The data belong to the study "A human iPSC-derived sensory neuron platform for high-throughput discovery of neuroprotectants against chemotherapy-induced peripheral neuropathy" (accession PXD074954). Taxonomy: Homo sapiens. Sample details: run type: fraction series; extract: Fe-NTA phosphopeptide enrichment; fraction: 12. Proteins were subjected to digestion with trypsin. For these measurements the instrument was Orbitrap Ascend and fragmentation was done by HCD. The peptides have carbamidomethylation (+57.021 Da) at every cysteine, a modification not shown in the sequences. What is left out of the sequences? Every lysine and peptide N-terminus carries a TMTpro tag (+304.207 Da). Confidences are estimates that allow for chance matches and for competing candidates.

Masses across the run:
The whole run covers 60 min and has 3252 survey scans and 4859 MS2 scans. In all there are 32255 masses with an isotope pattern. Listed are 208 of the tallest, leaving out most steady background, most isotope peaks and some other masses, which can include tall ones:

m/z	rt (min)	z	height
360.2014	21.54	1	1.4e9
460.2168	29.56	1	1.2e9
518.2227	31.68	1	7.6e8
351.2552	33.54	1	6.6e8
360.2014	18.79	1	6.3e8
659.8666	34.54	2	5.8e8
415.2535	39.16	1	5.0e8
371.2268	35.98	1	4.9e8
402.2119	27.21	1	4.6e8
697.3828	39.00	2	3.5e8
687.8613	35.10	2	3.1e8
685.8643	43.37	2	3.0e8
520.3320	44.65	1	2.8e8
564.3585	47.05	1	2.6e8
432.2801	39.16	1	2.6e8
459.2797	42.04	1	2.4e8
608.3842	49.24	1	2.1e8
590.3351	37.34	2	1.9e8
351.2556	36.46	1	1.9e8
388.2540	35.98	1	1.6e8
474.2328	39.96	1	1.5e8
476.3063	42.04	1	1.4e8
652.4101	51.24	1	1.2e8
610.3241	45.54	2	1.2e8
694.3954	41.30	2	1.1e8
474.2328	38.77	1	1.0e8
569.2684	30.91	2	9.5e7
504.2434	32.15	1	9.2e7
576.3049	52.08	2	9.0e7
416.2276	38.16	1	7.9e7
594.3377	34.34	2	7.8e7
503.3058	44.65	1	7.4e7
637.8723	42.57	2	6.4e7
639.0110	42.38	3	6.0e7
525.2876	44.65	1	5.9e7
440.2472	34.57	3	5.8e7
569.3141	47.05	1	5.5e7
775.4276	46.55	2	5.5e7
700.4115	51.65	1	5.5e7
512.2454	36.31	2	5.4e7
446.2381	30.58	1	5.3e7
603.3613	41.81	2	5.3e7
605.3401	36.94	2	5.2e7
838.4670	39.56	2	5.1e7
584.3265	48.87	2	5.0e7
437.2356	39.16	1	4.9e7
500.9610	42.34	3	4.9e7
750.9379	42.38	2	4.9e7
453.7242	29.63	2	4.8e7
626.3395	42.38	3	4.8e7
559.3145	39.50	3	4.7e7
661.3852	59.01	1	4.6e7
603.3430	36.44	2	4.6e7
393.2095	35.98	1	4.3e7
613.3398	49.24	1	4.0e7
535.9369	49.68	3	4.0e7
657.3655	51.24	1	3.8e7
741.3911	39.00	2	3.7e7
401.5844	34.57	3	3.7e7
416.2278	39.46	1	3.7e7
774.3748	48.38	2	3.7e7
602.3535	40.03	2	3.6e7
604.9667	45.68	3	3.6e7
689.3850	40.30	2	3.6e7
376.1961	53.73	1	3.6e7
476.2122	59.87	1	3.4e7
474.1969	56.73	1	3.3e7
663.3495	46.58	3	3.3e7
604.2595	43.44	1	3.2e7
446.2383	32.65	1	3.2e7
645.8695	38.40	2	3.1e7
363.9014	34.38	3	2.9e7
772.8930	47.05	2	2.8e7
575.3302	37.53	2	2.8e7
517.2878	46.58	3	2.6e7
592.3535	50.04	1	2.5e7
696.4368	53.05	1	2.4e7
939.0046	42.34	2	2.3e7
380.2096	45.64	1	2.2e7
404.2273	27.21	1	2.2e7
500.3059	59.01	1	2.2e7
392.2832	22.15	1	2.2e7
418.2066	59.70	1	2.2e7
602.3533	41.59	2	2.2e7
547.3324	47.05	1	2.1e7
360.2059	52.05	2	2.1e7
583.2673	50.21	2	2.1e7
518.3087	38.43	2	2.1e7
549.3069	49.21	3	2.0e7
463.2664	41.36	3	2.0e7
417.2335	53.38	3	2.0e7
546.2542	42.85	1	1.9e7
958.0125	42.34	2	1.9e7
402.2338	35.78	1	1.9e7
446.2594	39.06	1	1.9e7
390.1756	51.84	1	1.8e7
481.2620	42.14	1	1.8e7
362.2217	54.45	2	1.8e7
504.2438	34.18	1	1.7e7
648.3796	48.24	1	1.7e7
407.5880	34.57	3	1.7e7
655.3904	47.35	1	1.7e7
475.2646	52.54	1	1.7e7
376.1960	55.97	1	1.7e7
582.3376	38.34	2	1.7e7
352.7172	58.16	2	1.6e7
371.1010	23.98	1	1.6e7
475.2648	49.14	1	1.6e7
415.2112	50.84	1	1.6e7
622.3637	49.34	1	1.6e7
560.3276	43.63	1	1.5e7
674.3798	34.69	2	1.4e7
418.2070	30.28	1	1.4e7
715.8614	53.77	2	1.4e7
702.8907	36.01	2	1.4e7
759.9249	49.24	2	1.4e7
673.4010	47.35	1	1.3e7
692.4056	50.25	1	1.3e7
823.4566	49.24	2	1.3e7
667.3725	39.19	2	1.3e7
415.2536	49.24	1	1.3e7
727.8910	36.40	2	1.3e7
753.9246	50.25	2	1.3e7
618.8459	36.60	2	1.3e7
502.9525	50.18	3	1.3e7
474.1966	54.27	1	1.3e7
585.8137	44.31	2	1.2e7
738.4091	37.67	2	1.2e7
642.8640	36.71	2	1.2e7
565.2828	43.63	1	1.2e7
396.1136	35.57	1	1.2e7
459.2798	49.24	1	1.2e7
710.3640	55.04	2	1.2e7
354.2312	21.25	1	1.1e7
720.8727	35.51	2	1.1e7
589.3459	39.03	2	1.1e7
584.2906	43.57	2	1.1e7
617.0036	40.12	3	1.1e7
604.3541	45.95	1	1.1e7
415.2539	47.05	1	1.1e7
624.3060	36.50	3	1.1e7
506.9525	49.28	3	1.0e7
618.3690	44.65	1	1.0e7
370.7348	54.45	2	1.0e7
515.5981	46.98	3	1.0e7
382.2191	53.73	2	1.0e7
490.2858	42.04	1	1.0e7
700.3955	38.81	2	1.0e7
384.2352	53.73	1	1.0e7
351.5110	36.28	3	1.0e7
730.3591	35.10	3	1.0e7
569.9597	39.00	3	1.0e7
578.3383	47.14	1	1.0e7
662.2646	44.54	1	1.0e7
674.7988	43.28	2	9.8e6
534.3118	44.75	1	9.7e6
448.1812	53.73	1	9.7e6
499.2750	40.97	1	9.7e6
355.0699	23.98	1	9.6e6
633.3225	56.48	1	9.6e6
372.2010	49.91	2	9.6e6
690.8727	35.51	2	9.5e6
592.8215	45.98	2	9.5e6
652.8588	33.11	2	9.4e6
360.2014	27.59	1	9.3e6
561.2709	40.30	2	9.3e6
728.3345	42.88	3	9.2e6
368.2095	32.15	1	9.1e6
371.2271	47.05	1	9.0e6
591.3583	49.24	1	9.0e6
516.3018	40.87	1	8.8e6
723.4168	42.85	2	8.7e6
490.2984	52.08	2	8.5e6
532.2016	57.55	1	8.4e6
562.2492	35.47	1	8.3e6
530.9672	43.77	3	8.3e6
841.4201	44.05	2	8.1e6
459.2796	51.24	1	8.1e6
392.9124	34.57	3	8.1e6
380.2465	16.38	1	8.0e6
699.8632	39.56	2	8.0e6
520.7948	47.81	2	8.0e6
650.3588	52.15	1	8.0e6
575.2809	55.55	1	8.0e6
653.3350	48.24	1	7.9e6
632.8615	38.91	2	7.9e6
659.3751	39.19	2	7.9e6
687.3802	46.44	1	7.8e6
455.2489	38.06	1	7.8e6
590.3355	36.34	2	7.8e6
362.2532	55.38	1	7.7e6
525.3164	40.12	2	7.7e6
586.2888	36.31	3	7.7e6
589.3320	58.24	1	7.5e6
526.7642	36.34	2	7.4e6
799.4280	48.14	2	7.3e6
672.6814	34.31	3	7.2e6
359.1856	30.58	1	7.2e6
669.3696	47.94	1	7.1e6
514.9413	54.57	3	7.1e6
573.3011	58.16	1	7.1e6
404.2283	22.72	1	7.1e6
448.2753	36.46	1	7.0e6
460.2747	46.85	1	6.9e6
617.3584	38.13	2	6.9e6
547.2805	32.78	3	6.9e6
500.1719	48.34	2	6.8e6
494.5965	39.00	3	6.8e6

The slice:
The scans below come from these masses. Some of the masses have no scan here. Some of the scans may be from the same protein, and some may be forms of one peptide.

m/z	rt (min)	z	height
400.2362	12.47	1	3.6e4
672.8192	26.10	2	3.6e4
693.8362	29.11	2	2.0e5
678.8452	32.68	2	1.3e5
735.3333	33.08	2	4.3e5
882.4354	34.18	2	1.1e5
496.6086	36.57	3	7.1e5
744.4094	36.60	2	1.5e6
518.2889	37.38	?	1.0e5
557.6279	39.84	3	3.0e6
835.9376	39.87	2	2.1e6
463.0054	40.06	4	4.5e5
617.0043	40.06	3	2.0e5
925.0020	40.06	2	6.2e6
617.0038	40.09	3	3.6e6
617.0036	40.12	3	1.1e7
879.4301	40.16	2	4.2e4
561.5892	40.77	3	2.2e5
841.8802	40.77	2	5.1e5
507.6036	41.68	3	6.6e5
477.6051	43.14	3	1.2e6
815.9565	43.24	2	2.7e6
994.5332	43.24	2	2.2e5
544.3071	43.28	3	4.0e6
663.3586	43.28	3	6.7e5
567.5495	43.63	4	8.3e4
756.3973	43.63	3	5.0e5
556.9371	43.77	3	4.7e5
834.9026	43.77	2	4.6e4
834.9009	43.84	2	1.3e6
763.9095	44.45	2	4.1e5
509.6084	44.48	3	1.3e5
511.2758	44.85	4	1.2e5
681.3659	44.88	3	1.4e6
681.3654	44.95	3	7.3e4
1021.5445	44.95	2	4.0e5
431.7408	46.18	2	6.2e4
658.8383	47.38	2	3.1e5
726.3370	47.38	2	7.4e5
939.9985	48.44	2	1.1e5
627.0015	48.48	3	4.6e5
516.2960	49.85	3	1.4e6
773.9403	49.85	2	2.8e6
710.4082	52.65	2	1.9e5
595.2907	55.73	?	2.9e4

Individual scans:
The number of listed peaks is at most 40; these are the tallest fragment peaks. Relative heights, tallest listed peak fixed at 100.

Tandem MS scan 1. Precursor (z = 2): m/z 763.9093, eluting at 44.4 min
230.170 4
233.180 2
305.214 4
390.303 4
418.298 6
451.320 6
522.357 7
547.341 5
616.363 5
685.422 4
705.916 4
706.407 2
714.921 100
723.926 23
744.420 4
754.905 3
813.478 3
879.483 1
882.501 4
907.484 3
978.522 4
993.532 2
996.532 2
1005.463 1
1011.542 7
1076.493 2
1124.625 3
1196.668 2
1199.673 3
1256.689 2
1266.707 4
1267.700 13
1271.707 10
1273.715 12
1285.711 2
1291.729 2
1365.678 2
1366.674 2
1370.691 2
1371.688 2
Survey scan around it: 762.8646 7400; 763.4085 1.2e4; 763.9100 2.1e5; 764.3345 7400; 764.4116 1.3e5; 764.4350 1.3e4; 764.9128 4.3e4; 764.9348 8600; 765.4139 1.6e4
Ranked matches:
  LES(+79.97)QYAK (prob. 0.99)
Assignments: {"714.921": "precursor-98^2", "522.357": "y(2)", "1011.542": "y(6)-98", "451.320": "y(1)", "418.298": "b(1)", "616.363": "b(3)-98", "547.341": "b(2)", "978.522": "b(6)-98", "305.214": "tag ion", "685.422": "y(3)", "744.420": "b(4)-98", "882.501": "y(5)-98", "390.303": "a(1)", "907.484": "b(5)-98", "813.478": "y(4)", "754.905": "precursor-18^2", "1076.493": "b(6)", "1005.463": "b(5)"}

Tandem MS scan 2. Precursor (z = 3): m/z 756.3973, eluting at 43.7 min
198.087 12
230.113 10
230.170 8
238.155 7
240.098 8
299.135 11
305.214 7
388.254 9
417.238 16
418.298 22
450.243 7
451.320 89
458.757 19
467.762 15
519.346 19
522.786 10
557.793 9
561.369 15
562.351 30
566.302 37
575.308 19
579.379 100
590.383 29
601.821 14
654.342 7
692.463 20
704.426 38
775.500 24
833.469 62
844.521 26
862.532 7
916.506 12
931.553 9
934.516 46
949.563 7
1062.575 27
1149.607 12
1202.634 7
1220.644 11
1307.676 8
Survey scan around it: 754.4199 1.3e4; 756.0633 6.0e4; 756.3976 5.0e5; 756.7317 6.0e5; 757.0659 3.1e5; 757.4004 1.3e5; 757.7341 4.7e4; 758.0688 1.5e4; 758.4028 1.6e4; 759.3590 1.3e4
Ranked matches:
  LTANETQSASST(+79.97)LQK (prob. 0.90)
  LTANETQSASS(+79.97)TLQK (prob. 0.05)
The peaks do not settle the modification site.
Assignments for the first candidate: {"579.379": "y(2)", "451.320": "y(1)", "833.469": "b(5)", "934.516": "b(6)", "704.426": "b(4)", "562.351": "y(2)-17", "590.383": "b(3)", "1062.575": "b(7)", "775.500": "y(4)-98", "418.298": "b(1)", "692.463": "y(3)", "519.346": "b(2)", "561.369": "y(2)-18", "916.506": "b(6)-18", "1149.607": "b(8)", "1220.644": "b(9)", "230.113": "internal TQ", "388.254": "y(4)-98^2", "1307.676": "b(10)", "1202.634": "b(9)-18", "862.532": "y(5)-98", "949.563": "y(6)-98", "305.214": "tag ion"}

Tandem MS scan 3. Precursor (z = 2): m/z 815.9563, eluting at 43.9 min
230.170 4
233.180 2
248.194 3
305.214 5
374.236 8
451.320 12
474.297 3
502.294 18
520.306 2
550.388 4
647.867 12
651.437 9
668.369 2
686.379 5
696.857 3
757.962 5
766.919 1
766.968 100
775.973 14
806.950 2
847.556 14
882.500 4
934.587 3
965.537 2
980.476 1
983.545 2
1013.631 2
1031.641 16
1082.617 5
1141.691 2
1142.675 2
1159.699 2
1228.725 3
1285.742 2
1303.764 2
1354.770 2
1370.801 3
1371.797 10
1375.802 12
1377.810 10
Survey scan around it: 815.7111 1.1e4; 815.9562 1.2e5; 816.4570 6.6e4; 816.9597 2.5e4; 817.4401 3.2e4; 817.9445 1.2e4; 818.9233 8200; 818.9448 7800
Ranked matches:
  S(+79.97)QPSPVTVK (prob. 0.99)
Assignments: {"766.968": "precursor-98^2", "502.294": "b(2)-98", "1031.641": "y(7)", "847.556": "y(5)", "451.320": "y(1)", "651.437": "y(3)", "686.379": "b(4)-98", "305.214": "tag ion", "1082.617": "b(8)-98", "882.500": "b(6)-98", "550.388": "y(2)", "934.587": "y(6)", "1142.675": "y(8)-17", "983.545": "b(7)-98", "1141.691": "y(8)-18", "1013.631": "y(7)-18", "1159.699": "y(8)", "806.950": "precursor-18^2", "980.476": "b(6)"}

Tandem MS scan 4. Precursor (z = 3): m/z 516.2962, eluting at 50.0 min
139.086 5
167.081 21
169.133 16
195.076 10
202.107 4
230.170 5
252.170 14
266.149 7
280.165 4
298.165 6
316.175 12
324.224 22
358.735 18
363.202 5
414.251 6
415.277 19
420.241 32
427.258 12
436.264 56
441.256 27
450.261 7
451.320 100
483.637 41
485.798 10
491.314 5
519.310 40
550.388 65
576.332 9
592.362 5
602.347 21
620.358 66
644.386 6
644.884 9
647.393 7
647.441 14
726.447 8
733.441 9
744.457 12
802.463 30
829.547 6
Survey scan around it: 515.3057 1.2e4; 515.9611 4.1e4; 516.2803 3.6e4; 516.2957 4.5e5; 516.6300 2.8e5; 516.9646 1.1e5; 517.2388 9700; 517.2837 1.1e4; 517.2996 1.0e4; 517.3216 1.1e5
Ranked matches:
  DVTLS(+79.97)PVK (prob. 0.99)
Assignments: {"451.320": "y(1)", "620.358": "b(3)", "550.388": "y(2)", "483.637": "precursor-98^3", "519.310": "b(2)", "420.241": "b(1)", "802.463": "b(5)-98", "324.224": "y(3)^2", "602.347": "b(3)-18", "415.277": "y(5)-98^2", "358.735": "y(4)-98^2", "647.441": "y(3)", "733.441": "b(4)", "829.547": "y(5)-98", "592.362": "a(3)", "491.314": "a(2)"}

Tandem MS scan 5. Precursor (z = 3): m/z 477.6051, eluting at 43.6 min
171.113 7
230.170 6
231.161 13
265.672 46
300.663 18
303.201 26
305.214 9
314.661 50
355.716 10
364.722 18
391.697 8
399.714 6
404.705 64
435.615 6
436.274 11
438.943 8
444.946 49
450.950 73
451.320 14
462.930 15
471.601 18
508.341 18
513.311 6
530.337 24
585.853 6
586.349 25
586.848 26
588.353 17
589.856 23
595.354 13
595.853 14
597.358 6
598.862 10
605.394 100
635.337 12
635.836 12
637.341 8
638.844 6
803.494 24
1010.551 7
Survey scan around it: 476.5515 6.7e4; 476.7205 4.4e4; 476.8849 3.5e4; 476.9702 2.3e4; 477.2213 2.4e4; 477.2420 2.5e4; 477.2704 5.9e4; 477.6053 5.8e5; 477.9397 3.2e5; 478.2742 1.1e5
Ranked matches:
  RS(+79.97)PTPGK (prob. 0.99)
Assignments: {"605.394": "y(3)", "404.705": "b(4)-18^2", "314.661": "b(2)^2", "444.946": "precursor-98^3", "265.672": "b(2)-98^2", "303.201": "y(3)^2", "803.494": "y(5)", "530.337": "b(2)-98", "471.601": "precursor-18^3", "508.341": "y(2)", "364.722": "b(4)-98^2", "451.320": "y(1)", "231.161": "b(1)^2", "305.214": "tag ion"}

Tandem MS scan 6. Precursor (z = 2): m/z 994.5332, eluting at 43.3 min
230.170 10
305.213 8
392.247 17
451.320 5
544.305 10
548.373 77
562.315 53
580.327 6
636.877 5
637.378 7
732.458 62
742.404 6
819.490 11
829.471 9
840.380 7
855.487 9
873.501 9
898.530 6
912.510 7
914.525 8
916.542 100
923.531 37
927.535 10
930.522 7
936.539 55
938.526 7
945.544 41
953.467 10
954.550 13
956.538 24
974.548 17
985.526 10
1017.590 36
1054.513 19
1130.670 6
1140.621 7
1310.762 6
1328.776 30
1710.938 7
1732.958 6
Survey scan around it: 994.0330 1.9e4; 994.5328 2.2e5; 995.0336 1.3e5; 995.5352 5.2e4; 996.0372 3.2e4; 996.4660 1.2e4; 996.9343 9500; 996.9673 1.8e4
Ranked matches:
  STS(+79.97)PTLTPSPSPK (prob. 0.90)
  ST(+79.97)SPTLTPSPSPK (prob. 0.05)
The peaks do not settle the modification site.
Assignments for the first candidate: {"916.542": "y(6)", "548.373": "y(2)", "732.458": "y(4)", "562.315": "b(3)-98", "945.544": "precursor-98^2", "1017.590": "y(7)", "1328.776": "y(10)", "1054.513": "b(7)-18", "974.548": "b(7)-98", "392.247": "b(1)", "819.490": "y(5)", "985.526": "precursor-18^2", "953.467": "b(6)-18", "873.501": "b(6)-98", "305.213": "tag ion", "840.380": "b(5)-18", "898.530": "y(6)-18", "1130.670": "y(8)", "1310.762": "y(10)-18", "451.320": "y(1)"}

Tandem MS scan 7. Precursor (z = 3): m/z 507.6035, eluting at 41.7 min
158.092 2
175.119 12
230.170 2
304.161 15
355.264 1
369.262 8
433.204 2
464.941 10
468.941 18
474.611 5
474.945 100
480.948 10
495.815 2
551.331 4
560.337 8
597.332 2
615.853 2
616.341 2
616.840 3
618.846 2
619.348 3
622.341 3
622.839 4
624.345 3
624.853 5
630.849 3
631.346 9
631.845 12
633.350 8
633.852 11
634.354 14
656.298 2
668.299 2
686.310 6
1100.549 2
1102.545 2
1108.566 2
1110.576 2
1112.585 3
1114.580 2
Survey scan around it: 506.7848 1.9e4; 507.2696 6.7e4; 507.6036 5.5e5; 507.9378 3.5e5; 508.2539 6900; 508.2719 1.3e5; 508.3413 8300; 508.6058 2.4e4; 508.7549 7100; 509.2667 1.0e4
Ranked matches:
  KPSS(+79.97)EER (prob. 0.70)
  KPS(+79.97)SEER (prob. 0.30)
The peaks do not settle the modification site.
Assignments for the first candidate: {"474.945": "precursor-98^3", "304.161": "y(2)", "175.119": "y(1)", "369.262": "b(1)^2", "560.337": "b(5)-98^2", "686.310": "y(6)-98", "624.853": "b(6)-98^2", "495.815": "b(4)-98^2", "433.204": "y(3)", "158.092": "y(1)-17"}

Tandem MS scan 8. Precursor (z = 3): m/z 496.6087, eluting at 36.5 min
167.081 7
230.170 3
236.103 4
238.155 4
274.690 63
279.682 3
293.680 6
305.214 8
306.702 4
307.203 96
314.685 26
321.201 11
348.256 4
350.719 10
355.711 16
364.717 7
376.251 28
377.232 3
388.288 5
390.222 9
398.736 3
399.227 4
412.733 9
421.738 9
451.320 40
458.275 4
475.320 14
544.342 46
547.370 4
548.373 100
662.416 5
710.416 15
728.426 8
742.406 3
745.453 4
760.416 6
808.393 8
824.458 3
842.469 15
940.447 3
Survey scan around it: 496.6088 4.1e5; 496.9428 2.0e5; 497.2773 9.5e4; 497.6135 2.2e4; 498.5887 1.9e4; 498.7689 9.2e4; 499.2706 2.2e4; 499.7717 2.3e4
Ranked matches:
  AVS(+79.97)PSNPK (prob. 0.99)
Assignments: {"548.373": "y(2)", "274.690": "y(2)^2", "544.342": "b(3)-98", "451.320": "y(1)", "376.251": "b(1)", "842.469": "b(6)-98", "475.320": "b(2)", "728.426": "b(5)-98", "808.393": "b(5)-18", "305.214": "tag ion", "662.416": "y(3)", "348.256": "a(1)", "940.447": "b(6)"}

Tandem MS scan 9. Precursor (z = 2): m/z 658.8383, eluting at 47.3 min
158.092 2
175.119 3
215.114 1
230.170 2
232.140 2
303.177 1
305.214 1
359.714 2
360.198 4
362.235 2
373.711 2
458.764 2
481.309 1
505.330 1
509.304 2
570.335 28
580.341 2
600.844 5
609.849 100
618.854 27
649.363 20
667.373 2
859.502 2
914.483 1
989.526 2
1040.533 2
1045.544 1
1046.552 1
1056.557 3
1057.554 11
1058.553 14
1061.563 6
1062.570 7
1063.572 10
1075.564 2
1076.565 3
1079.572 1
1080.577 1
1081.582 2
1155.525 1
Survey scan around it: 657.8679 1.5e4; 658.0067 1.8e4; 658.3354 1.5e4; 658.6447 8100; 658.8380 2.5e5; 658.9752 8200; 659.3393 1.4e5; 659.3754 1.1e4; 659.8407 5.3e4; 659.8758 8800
Ranked matches:
  GFAS(+79.97)PLGAGR (prob. 0.99)
Assignments: {"609.849": "precursor-98^2", "570.335": "y(6)", "649.363": "b(4)-98", "360.198": "y(4)", "175.119": "y(1)", "509.304": "b(2)", "362.235": "b(1)", "580.341": "b(3)", "859.502": "b(6)-98", "232.140": "y(2)", "158.092": "y(1)-17", "303.177": "y(3)", "215.114": "y(2)-17", "481.309": "a(2)", "305.214": "tag ion"}

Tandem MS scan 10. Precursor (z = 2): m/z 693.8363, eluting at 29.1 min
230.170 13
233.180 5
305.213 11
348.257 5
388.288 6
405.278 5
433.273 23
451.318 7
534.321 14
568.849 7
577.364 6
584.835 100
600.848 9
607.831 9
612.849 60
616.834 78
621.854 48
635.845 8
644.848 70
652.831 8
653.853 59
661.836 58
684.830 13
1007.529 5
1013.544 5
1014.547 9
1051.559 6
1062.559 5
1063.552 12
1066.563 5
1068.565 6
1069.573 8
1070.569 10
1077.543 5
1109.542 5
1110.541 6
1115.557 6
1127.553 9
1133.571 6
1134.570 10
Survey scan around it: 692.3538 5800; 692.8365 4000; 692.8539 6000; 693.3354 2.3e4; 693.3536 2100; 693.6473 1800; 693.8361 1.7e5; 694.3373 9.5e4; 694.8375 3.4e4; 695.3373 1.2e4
Ranked matches: no reliable match

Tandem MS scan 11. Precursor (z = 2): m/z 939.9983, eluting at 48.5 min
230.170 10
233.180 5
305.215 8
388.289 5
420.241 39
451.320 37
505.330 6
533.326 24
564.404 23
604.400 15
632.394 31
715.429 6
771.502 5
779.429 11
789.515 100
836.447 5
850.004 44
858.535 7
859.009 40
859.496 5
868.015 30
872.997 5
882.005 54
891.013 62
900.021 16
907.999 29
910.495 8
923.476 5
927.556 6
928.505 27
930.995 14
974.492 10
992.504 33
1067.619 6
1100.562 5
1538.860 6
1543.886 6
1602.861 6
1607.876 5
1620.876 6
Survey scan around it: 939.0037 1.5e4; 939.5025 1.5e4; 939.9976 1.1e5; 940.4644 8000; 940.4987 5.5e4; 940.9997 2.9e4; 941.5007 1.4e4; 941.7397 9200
Ranked matches:
  DLVM(+15.99)GSS(+79.97)PQLK (prob. 0.99)
Assignments: {"789.515": "y(4)", "891.013": "precursor-98^2", "420.241": "b(1)", "451.320": "y(1)", "992.504": "b(7)-98", "632.394": "b(3)", "907.999": "precursor-64^2", "533.326": "b(2)", "564.404": "y(2)", "604.400": "a(3)", "930.995": "precursor-18^2", "779.429": "b(4)", "305.215": "tag ion", "858.535": "y(5)-98", "715.429": "b(4)-64", "505.330": "a(2)", "923.476": "b(6)", "836.447": "b(5)", "771.502": "y(4)-18", "1100.562": "y(7)"}

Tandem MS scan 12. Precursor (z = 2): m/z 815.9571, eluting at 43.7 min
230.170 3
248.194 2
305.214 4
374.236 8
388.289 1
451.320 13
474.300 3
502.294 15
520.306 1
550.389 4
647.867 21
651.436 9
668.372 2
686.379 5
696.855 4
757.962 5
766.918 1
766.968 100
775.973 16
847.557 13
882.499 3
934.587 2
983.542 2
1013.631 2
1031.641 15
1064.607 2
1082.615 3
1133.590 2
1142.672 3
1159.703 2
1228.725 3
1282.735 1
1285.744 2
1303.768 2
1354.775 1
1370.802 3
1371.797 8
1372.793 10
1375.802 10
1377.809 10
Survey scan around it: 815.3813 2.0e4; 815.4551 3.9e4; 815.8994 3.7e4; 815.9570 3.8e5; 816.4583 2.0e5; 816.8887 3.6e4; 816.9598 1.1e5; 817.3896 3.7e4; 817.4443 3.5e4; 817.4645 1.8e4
Same precursor as scan 3 and at about the same time. The peaks in common include that scan's y(1), y(2), y(3), y(5), y(6), y(7) and y(8).
Ranked matches:
  S(+79.97)QPSPVTVK (prob. 0.99)
Assignments: {"766.968": "precursor-98^2", "1031.641": "y(7)", "502.294": "b(2)-98", "451.320": "y(1)", "847.557": "y(5)", "651.436": "y(3)", "686.379": "b(4)-98", "550.389": "y(2)", "305.214": "tag ion", "1082.615": "b(8)-98", "882.499": "b(6)-98", "1142.672": "y(8)-17", "934.587": "y(6)", "983.542": "b(7)-98", "1159.703": "y(8)", "1013.631": "y(7)-18"}

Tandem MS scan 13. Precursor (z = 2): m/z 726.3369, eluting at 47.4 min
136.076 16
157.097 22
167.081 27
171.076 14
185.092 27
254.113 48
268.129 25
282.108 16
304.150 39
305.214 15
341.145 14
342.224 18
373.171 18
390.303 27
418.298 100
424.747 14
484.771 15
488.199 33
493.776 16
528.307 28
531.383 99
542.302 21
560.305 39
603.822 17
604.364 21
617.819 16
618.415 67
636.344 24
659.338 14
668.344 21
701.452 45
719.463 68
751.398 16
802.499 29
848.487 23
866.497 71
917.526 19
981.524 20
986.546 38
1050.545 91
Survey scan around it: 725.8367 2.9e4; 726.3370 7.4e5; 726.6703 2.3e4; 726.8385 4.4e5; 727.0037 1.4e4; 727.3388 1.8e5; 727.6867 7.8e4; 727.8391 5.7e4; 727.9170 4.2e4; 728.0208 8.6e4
Ranked matches:
  ILSTM(+15.99)DS(+79.97)PST (prob. 0.99)
Assignments: {"418.298": "b(1)", "531.383": "b(2)", "1050.545": "b(7)-98", "866.497": "b(5)", "719.463": "b(4)", "618.415": "b(3)", "701.452": "b(4)-18", "304.150": "y(3)", "488.199": "y(5)-98", "802.499": "b(5)-64", "167.081": "internal PS-18", "390.303": "a(1)", "185.092": "internal PS", "848.487": "b(5)-18", "157.097": "internal PS-28", "981.524": "b(6)", "917.526": "b(6)-64", "373.171": "y(4)-98", "305.214": "tag ion"}

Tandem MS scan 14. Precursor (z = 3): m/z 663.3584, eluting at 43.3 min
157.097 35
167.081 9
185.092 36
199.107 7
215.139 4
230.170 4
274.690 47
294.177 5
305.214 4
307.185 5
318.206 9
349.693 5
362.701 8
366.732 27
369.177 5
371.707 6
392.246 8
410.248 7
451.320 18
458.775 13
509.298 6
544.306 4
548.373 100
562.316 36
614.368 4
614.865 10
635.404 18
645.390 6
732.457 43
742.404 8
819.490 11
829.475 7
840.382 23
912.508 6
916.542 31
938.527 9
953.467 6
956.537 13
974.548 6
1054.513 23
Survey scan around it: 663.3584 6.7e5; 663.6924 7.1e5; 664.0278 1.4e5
Same neutral mass as scan 6, in a different charge state and at about the same time. The peaks in common include that scan's b(1), y(1), y(2), y(4), y(5) and y(6).
Ranked matches:
  STS(+79.97)PTLTPSPSPK (prob. 0.85)
  ST(+79.97)SPTLTPSPSPK (prob. 0.15)
The peaks do not settle the modification site.
Assignments for the first candidate: {"548.373": "y(2)", "274.690": "y(2)^2", "732.457": "y(4)", "185.092": "internal PS", "562.316": "b(3)-98", "157.097": "internal PS-28", "916.542": "y(6)", "366.732": "y(4)^2", "1054.513": "b(7)-18", "840.382": "b(5)-18", "451.320": "y(1)", "635.404": "y(3)", "458.775": "y(6)^2", "819.490": "y(5)", "167.081": "internal PS-18", "318.206": "y(3)^2", "392.246": "b(1)", "410.248": "y(5)^2", "199.107": "internal PT", "974.548": "b(7)-98", "509.298": "y(7)^2", "953.467": "b(6)-18", "369.177": "internal PSPS", "215.139": "internal TL", "305.214": "tag ion"}

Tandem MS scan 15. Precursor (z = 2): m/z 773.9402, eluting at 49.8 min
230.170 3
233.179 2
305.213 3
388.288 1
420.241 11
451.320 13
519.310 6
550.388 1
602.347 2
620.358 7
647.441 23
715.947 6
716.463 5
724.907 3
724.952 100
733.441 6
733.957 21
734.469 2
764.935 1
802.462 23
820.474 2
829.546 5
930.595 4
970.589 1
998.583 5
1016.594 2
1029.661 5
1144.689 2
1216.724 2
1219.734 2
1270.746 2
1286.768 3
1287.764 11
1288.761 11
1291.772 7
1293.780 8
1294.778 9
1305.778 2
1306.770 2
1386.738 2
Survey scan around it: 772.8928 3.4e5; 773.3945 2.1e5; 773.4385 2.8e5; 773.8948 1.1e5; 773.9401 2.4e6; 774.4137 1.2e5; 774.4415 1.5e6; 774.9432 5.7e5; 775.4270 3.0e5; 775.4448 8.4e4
The same neutral mass as scan 4, in a different charge state and at about the same time. Recurring here: scan 4's b(1), b(2), b(3), b(4), y(1), y(2) and y(3).
Ranked matches:
  DVTLS(+79.97)PVK (prob. 0.99)
Assignments: {"724.952": "precursor-98^2", "647.441": "y(3)", "802.462": "b(5)-98", "451.320": "y(1)", "420.241": "b(1)", "620.358": "b(3)", "519.310": "b(2)", "733.441": "b(4)", "716.463": "y(4)-98", "1029.661": "y(7)-98", "998.583": "b(7)-98", "829.546": "y(5)-98", "930.595": "y(6)-98", "305.213": "tag ion", "602.347": "b(3)-18", "550.388": "y(2)", "764.935": "precursor-18^2"}

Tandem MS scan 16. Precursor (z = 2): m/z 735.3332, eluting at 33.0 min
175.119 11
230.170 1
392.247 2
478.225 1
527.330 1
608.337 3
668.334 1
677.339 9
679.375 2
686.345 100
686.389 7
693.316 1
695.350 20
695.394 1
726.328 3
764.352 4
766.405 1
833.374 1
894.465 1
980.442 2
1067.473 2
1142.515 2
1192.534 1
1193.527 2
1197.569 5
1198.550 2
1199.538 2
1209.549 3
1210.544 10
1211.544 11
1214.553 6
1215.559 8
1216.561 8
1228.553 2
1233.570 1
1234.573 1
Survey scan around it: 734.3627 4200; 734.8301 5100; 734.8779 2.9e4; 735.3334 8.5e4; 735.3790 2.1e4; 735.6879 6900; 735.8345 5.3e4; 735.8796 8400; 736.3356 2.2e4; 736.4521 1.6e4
Ranked matches:
  SFS(+79.97)ASQSTDR (prob. 0.98)
Assignments: {"686.345": "precursor-98^2", "175.119": "y(1)", "1197.569": "b(9)-98", "764.352": "y(7)", "608.337": "b(3)-98", "726.328": "precursor-18^2", "980.442": "y(9)-98", "392.247": "b(1)", "679.375": "b(4)-98", "693.316": "y(6)", "833.374": "y(8)-98", "478.225": "y(4)", "766.405": "b(5)-98", "894.465": "b(6)-98"}

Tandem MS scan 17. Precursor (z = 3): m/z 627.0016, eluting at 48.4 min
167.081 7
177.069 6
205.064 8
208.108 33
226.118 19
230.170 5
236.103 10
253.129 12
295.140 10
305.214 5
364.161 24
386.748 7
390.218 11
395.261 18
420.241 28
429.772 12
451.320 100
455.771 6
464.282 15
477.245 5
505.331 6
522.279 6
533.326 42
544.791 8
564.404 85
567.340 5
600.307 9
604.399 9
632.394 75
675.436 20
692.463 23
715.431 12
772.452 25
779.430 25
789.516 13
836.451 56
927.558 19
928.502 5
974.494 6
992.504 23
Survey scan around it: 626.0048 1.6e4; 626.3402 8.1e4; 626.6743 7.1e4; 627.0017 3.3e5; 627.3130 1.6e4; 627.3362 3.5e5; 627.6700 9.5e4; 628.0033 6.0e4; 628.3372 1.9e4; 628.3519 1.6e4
Same neutral mass as scan 11, at another charge and at about the same time. The peaks in common include scan 11's b(1), b(2), b(3), b(4), b(5), y(1), y(2) and y(4).
Ranked matches:
  DLVM(+15.99)GSS(+79.97)PQLK (prob. 0.95)
Assignments: {"451.320": "y(1)", "564.404": "y(2)", "632.394": "b(3)", "836.451": "b(5)", "533.326": "b(2)", "420.241": "b(1)", "779.430": "b(4)", "772.452": "b(5)-64", "992.504": "b(7)-98", "692.463": "y(3)", "675.436": "y(3)-17", "226.118": "internal PQ", "395.261": "y(4)^2", "789.516": "y(4)", "429.772": "y(5)-98^2", "715.431": "b(4)-64", "604.399": "a(3)", "205.064": "internal M(+15.99)G", "386.748": "y(4)-17^2", "505.331": "a(2)", "522.279": "y(6)^2", "177.069": "internal M(+15.99)G-28", "305.214": "tag ion"}

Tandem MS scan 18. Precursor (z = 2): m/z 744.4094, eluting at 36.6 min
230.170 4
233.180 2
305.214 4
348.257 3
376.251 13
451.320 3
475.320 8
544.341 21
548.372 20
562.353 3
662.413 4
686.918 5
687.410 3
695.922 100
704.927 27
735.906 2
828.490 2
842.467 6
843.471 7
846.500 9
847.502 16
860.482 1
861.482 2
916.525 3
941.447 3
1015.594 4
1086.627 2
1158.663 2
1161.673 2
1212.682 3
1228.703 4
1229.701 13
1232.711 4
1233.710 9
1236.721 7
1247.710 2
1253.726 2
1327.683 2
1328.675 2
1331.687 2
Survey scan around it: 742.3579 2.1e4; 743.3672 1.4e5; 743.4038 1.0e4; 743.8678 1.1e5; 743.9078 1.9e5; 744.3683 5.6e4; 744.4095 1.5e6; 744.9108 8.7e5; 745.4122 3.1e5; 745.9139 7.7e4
Same neutral mass as scan 8, at another charge and at about the same time. Recurring here: that scan's b(1), b(2), y(1), y(2) and y(3).
Ranked matches:
  AVS(+79.97)PSNPK (prob. 0.98)
Assignments: {"544.341": "b(3)-98", "548.372": "y(2)", "376.251": "b(1)", "846.500": "y(5)", "475.320": "b(2)", "842.467": "b(6)-98", "305.214": "tag ion", "662.413": "y(3)", "451.320": "y(1)", "348.257": "a(1)", "828.490": "y(5)-18"}

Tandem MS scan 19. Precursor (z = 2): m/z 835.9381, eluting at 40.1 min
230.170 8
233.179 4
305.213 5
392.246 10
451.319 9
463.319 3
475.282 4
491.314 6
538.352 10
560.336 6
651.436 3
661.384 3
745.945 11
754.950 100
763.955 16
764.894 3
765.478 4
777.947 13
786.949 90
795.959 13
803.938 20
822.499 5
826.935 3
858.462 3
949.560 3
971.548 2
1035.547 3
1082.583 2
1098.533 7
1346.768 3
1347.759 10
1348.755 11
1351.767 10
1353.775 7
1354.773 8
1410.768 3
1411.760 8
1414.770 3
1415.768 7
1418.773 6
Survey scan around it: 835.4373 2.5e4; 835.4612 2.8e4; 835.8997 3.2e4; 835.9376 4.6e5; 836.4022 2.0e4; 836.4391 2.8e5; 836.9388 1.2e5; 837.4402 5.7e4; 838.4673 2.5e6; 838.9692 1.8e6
Ranked matches:
  SVS(+79.97)TM(+15.99)NLSK (prob. 0.90)
  SVST(+79.97)M(+15.99)NLSK (prob. 0.10)
The peaks do not settle the modification site.
Assignments for the first candidate: {"786.949": "precursor-98^2", "803.938": "precursor-64^2", "392.246": "b(1)", "538.352": "y(2)", "451.319": "y(1)", "560.336": "b(3)-98", "491.314": "b(2)", "305.213": "tag ion", "765.478": "y(4)", "1035.547": "b(7)-98", "651.436": "y(3)", "661.384": "b(4)-98", "826.935": "precursor-18^2", "949.560": "y(6)-64", "463.319": "a(2)", "1082.583": "y(7)-98"}

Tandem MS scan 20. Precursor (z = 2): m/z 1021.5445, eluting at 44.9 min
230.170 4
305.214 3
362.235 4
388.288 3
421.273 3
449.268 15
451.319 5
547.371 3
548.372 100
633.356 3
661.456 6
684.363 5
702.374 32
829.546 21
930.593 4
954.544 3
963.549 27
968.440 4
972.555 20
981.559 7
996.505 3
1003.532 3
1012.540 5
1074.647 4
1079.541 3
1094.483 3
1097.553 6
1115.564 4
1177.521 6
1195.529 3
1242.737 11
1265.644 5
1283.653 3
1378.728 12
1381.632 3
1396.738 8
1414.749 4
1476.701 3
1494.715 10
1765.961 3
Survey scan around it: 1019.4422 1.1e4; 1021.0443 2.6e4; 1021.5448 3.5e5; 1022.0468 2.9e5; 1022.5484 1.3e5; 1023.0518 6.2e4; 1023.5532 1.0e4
Ranked matches:
  GSPSS(+79.97)PAGSTPAIPK (prob. 0.98)
Assignments: {"548.372": "y(2)", "702.374": "b(5)-98", "829.546": "y(5)", "972.555": "precursor-98^2", "449.268": "b(2)", "1242.737": "y(10)", "1494.715": "b(13)", "1396.738": "b(13)-98", "661.456": "y(3)", "1012.540": "precursor-18^2", "451.319": "y(1)", "1074.647": "y(8)", "362.235": "b(1)", "968.440": "b(7)", "1115.564": "b(10)-98", "930.593": "y(6)", "305.214": "tag ion", "1195.529": "b(10)-18", "633.356": "b(4)", "1094.483": "b(9)-18", "1381.632": "b(12)", "421.273": "a(2)", "1476.701": "b(13)-18", "1283.653": "b(12)-98"}

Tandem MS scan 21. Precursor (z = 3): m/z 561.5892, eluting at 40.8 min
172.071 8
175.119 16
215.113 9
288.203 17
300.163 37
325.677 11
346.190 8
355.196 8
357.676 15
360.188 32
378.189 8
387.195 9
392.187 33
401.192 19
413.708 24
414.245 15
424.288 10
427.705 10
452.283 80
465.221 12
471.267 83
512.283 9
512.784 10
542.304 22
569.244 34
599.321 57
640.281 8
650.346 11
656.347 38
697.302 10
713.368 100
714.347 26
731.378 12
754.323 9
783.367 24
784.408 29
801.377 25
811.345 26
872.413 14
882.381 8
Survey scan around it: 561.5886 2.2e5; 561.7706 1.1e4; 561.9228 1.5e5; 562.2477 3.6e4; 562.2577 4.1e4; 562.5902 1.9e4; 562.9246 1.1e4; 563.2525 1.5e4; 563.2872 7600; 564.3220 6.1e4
Ranked matches:
  FM(+15.99)DSAGGGAGGS(+79.97)LR (prob. 0.99)
Assignments: {"713.368": "y(9)-98", "471.267": "y(5)-98", "452.283": "b(1)", "599.321": "b(2)", "656.347": "y(8)-98", "300.163": "y(7)-98^2", "569.244": "y(5)", "784.408": "y(10)-98", "714.347": "b(3)", "811.345": "y(9)", "801.377": "b(4)", "783.367": "b(4)-18", "542.304": "y(6)-98", "288.203": "y(2)", "175.119": "y(1)", "414.245": "y(4)-98", "872.413": "b(5)", "650.346": "b(3)-64", "697.302": "y(7)", "424.288": "a(1)", "754.323": "y(8)", "640.281": "y(6)", "882.381": "y(10)", "172.071": "internal GGG"}

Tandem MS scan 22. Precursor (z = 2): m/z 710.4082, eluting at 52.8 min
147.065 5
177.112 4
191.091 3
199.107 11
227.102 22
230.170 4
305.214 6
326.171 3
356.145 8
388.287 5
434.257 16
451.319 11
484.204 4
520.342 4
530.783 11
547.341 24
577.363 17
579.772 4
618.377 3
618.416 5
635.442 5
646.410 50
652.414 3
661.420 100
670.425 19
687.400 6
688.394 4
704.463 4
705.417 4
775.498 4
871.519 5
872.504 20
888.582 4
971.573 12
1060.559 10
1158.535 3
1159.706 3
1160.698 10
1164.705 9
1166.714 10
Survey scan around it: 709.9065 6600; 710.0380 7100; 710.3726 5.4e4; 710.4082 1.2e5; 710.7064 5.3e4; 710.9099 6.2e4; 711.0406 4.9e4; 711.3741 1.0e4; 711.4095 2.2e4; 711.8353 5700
Ranked matches:
  ELAS(+79.97)ALK (prob. 0.50)
  ELAS(+79.97)AIK (prob. 0.50)
The I/L forms fit the peaks equally well.
Assignments for the first candidate: {"661.420": "precursor-98^2", "547.341": "b(2)", "434.257": "b(1)", "451.319": "y(1)", "687.400": "b(4)-98", "305.214": "tag ion", "618.416": "y(3)-17", "871.519": "b(6)-98", "635.442": "y(3)", "888.582": "y(6)-98", "775.498": "y(5)-98", "704.463": "y(4)-98", "618.377": "b(3)"}

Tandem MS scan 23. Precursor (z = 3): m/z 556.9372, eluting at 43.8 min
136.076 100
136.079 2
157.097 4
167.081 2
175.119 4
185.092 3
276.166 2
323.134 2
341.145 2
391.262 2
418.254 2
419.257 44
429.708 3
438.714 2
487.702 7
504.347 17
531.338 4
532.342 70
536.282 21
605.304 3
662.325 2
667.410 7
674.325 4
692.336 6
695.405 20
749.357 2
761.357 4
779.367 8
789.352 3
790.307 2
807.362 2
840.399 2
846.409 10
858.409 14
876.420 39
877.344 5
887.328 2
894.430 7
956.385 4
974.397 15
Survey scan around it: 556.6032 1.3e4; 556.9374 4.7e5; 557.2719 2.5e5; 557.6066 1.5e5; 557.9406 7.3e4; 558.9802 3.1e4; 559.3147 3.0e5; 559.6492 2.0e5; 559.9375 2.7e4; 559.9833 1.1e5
Ranked matches:
  NLYPSSS(+79.97)PYTR (prob. 0.90)
  NLYPSS(+79.97)SPYTR (prob. 0.05)
The peaks do not settle the modification site.
Assignments for the first candidate: {"136.076": "immonium Y", "532.342": "b(2)", "419.257": "b(1)", "876.420": "y(8)-98", "536.282": "y(4)", "695.405": "b(3)", "504.347": "a(2)", "974.397": "y(8)", "779.367": "y(7)-98", "487.702": "y(8)^2", "667.410": "a(3)", "692.336": "y(6)-98", "877.344": "y(7)", "157.097": "internal PS-28", "956.385": "y(8)-18", "175.119": "y(1)", "605.304": "y(5)-98", "185.092": "internal PS", "790.307": "y(6)", "391.262": "a(1)", "276.166": "y(2)", "438.714": "y(8)-98^2", "167.081": "internal PS-18"}

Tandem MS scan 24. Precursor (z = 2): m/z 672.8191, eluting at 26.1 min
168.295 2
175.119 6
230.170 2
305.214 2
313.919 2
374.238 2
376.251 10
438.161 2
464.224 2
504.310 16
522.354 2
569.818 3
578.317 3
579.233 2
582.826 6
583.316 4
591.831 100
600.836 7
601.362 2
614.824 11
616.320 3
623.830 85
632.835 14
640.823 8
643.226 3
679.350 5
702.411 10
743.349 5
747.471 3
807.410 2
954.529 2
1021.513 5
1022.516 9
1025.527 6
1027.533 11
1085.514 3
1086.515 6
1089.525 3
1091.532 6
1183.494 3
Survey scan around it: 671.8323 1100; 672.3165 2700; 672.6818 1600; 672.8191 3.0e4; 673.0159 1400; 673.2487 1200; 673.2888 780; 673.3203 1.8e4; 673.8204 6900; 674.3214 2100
Ranked matches:
  AQPTPGM(+15.99)S(+79.97)R (prob. 0.98)
Assignments: {"623.830": "precursor-98^2", "504.310": "b(2)", "376.251": "b(1)", "702.411": "b(4)", "640.823": "precursor-64^2", "175.119": "y(1)", "743.349": "y(7)-98", "643.226": "y(5)", "305.214": "tag ion", "579.233": "y(5)-64", "601.362": "b(3)"}

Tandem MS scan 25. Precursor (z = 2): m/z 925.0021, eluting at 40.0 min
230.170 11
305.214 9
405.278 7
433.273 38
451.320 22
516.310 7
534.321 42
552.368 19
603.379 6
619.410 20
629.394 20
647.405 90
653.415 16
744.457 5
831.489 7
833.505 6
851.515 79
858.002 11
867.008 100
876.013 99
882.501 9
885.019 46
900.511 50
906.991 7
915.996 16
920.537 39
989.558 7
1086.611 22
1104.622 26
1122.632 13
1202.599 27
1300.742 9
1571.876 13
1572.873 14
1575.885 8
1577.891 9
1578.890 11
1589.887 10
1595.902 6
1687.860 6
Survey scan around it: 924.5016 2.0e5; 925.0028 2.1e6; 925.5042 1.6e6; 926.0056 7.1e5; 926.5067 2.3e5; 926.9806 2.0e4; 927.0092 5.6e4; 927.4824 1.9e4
Ranked matches:
  QTLPSS(+79.97)PTTTK (prob. 0.99)
Assignments: {"876.013": "precursor-98^2", "647.405": "b(3)", "851.515": "y(5)", "900.511": "b(6)-98", "534.321": "b(2)", "920.537": "y(6)-98", "433.273": "b(1)", "1202.599": "y(8)", "1104.622": "y(8)-98", "451.320": "y(1)", "629.394": "b(3)-18", "619.410": "a(3)", "552.368": "y(2)", "653.415": "y(3)", "915.996": "precursor-18^2", "305.214": "tag ion", "516.310": "b(2)-18", "831.489": "b(5)", "405.278": "a(1)", "833.505": "y(5)-18", "744.457": "b(4)"}

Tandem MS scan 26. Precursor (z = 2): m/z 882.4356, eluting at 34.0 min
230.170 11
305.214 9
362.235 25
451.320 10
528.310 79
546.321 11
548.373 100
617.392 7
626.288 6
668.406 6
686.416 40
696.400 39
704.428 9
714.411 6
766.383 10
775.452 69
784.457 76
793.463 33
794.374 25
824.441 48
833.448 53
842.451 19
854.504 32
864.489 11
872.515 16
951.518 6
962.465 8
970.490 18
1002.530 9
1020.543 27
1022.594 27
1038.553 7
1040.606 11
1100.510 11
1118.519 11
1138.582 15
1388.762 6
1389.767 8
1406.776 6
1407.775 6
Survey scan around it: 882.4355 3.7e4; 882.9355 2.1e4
Ranked matches:
  GPS(+79.97)PAPASS(+79.97)PK (prob. 0.99)
Assignments: {"548.373": "y(2)", "528.310": "b(3)-98", "833.448": "precursor-98^2", "696.400": "b(5)-98", "362.235": "b(1)", "794.374": "b(5)", "970.490": "y(6)", "872.515": "y(6)-98", "1138.582": "y(8)", "1118.519": "b(9)-98", "864.489": "b(7)-98", "1040.606": "y(8)-98", "766.383": "a(5)", "451.320": "y(1)", "704.428": "y(4)-98", "305.214": "tag ion", "962.465": "b(7)", "617.392": "y(3)-98", "626.288": "b(3)", "951.518": "b(8)-98"}

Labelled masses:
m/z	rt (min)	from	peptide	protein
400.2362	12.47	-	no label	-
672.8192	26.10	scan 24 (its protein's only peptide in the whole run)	AQPTPGM(+15.99)S(+79.97)R	AHNAK2 (rests on one peptide)
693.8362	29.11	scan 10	no label	-
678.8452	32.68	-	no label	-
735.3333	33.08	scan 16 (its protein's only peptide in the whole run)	SFS(+79.97)ASQSTDR	ZBTB21 (rests on one peptide)
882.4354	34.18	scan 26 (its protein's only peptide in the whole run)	GPS(+79.97)PAPASS(+79.97)PK	SCAF1 (rests on one peptide)
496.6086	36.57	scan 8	AVS(+79.97)PSNPK	MAP7
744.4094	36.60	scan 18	AVS(+79.97)PSNPK	MAP7
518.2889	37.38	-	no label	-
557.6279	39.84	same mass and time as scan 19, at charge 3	SVS(+79.97)TM(+15.99)NLSK (site uncertain)	MAP7
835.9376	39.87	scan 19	SVS(+79.97)TM(+15.99)NLSK (site uncertain)	MAP7
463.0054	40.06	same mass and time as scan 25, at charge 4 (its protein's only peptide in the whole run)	QTLPSS(+79.97)PTTTK	NOVA1 (rests on one peptide)
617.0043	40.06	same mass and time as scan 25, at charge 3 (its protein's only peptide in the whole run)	QTLPSS(+79.97)PTTTK	NOVA1 (rests on one peptide)
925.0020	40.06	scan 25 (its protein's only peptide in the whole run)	QTLPSS(+79.97)PTTTK	NOVA1 (rests on one peptide)
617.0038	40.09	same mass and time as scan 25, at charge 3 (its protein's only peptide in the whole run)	QTLPSS(+79.97)PTTTK	NOVA1 (rests on one peptide)
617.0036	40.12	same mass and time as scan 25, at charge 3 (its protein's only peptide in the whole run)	QTLPSS(+79.97)PTTTK	NOVA1 (rests on one peptide)
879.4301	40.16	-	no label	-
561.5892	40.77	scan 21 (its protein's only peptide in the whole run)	FM(+15.99)DSAGGGAGGS(+79.97)LR	TRIL (rests on one peptide)
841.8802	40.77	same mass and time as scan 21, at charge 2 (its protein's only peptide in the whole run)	FM(+15.99)DSAGGGAGGS(+79.97)LR	TRIL (rests on one peptide)
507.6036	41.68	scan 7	KPSS(+79.97)EER (site uncertain)	PSIP1
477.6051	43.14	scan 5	RS(+79.97)PTPGK	MAP1A
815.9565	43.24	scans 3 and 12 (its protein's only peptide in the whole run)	S(+79.97)QPSPVTVK	TTC28 (rests on one peptide)
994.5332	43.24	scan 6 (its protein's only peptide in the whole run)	STS(+79.97)PTLTPSPSPK (site uncertain)	ANKS6 (rests on one peptide)
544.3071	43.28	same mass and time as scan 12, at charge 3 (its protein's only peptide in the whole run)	S(+79.97)QPSPVTVK	TTC28 (rests on one peptide)
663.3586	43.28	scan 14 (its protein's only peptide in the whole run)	STS(+79.97)PTLTPSPSPK (site uncertain)	ANKS6 (rests on one peptide)
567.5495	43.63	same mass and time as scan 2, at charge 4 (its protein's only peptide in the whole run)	LTANETQSASST(+79.97)LQK (site uncertain)	a variant or close relative of MAP4K4 (rests on one peptide)
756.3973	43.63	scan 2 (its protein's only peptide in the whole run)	LTANETQSASST(+79.97)LQK (site uncertain)	a variant or close relative of MAP4K4 (rests on one peptide)
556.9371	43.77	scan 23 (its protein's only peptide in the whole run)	NLYPSSS(+79.97)PYTR (site uncertain)	SUGT1 (rests on one peptide)
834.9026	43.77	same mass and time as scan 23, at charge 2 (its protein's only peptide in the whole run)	NLYPSSS(+79.97)PYTR (site uncertain)	SUGT1 (rests on one peptide)
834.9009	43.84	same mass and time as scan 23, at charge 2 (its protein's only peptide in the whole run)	NLYPSSS(+79.97)PYTR (site uncertain)	SUGT1 (rests on one peptide)
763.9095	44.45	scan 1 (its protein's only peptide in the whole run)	LES(+79.97)QYAK	DST (rests on one peptide)
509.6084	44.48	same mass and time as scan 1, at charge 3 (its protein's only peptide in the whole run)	LES(+79.97)QYAK	DST (rests on one peptide)
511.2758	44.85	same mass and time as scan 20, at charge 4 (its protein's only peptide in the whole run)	GSPSS(+79.97)PAGSTPAIPK	ZNF532 (rests on one peptide)
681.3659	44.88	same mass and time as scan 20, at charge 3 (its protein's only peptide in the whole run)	GSPSS(+79.97)PAGSTPAIPK	ZNF532 (rests on one peptide)
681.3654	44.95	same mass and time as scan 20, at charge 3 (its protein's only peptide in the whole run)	GSPSS(+79.97)PAGSTPAIPK	ZNF532 (rests on one peptide)
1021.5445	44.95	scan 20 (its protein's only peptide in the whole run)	GSPSS(+79.97)PAGSTPAIPK	ZNF532 (rests on one peptide)
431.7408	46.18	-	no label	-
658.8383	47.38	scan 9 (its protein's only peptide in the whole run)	GFAS(+79.97)PLGAGR	CABLES1 (rests on one peptide)
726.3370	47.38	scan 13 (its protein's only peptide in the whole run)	ILSTM(+15.99)DS(+79.97)PST	ACACA (or a close relative) (rests on one peptide)
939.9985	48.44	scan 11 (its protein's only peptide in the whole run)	DLVM(+15.99)GSS(+79.97)PQLK	SOWAHC (rests on one peptide)
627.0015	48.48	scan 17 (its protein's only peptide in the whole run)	DLVM(+15.99)GSS(+79.97)PQLK	SOWAHC (rests on one peptide)
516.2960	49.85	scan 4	DVTLS(+79.97)PVK	BOD1L1
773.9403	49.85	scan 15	DVTLS(+79.97)PVK	BOD1L1
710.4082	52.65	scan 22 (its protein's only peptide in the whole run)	ELAS(+79.97)ALK (I or L uncertain)	KANK4 (or a close relative) (rests on one peptide)
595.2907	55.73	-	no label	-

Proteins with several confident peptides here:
- Scans 8, 18 and 19: 2 peptides of Ensconsin (MAP7, Q14244). These scans cover residues 181-189 and 313-320 of its 749 residues.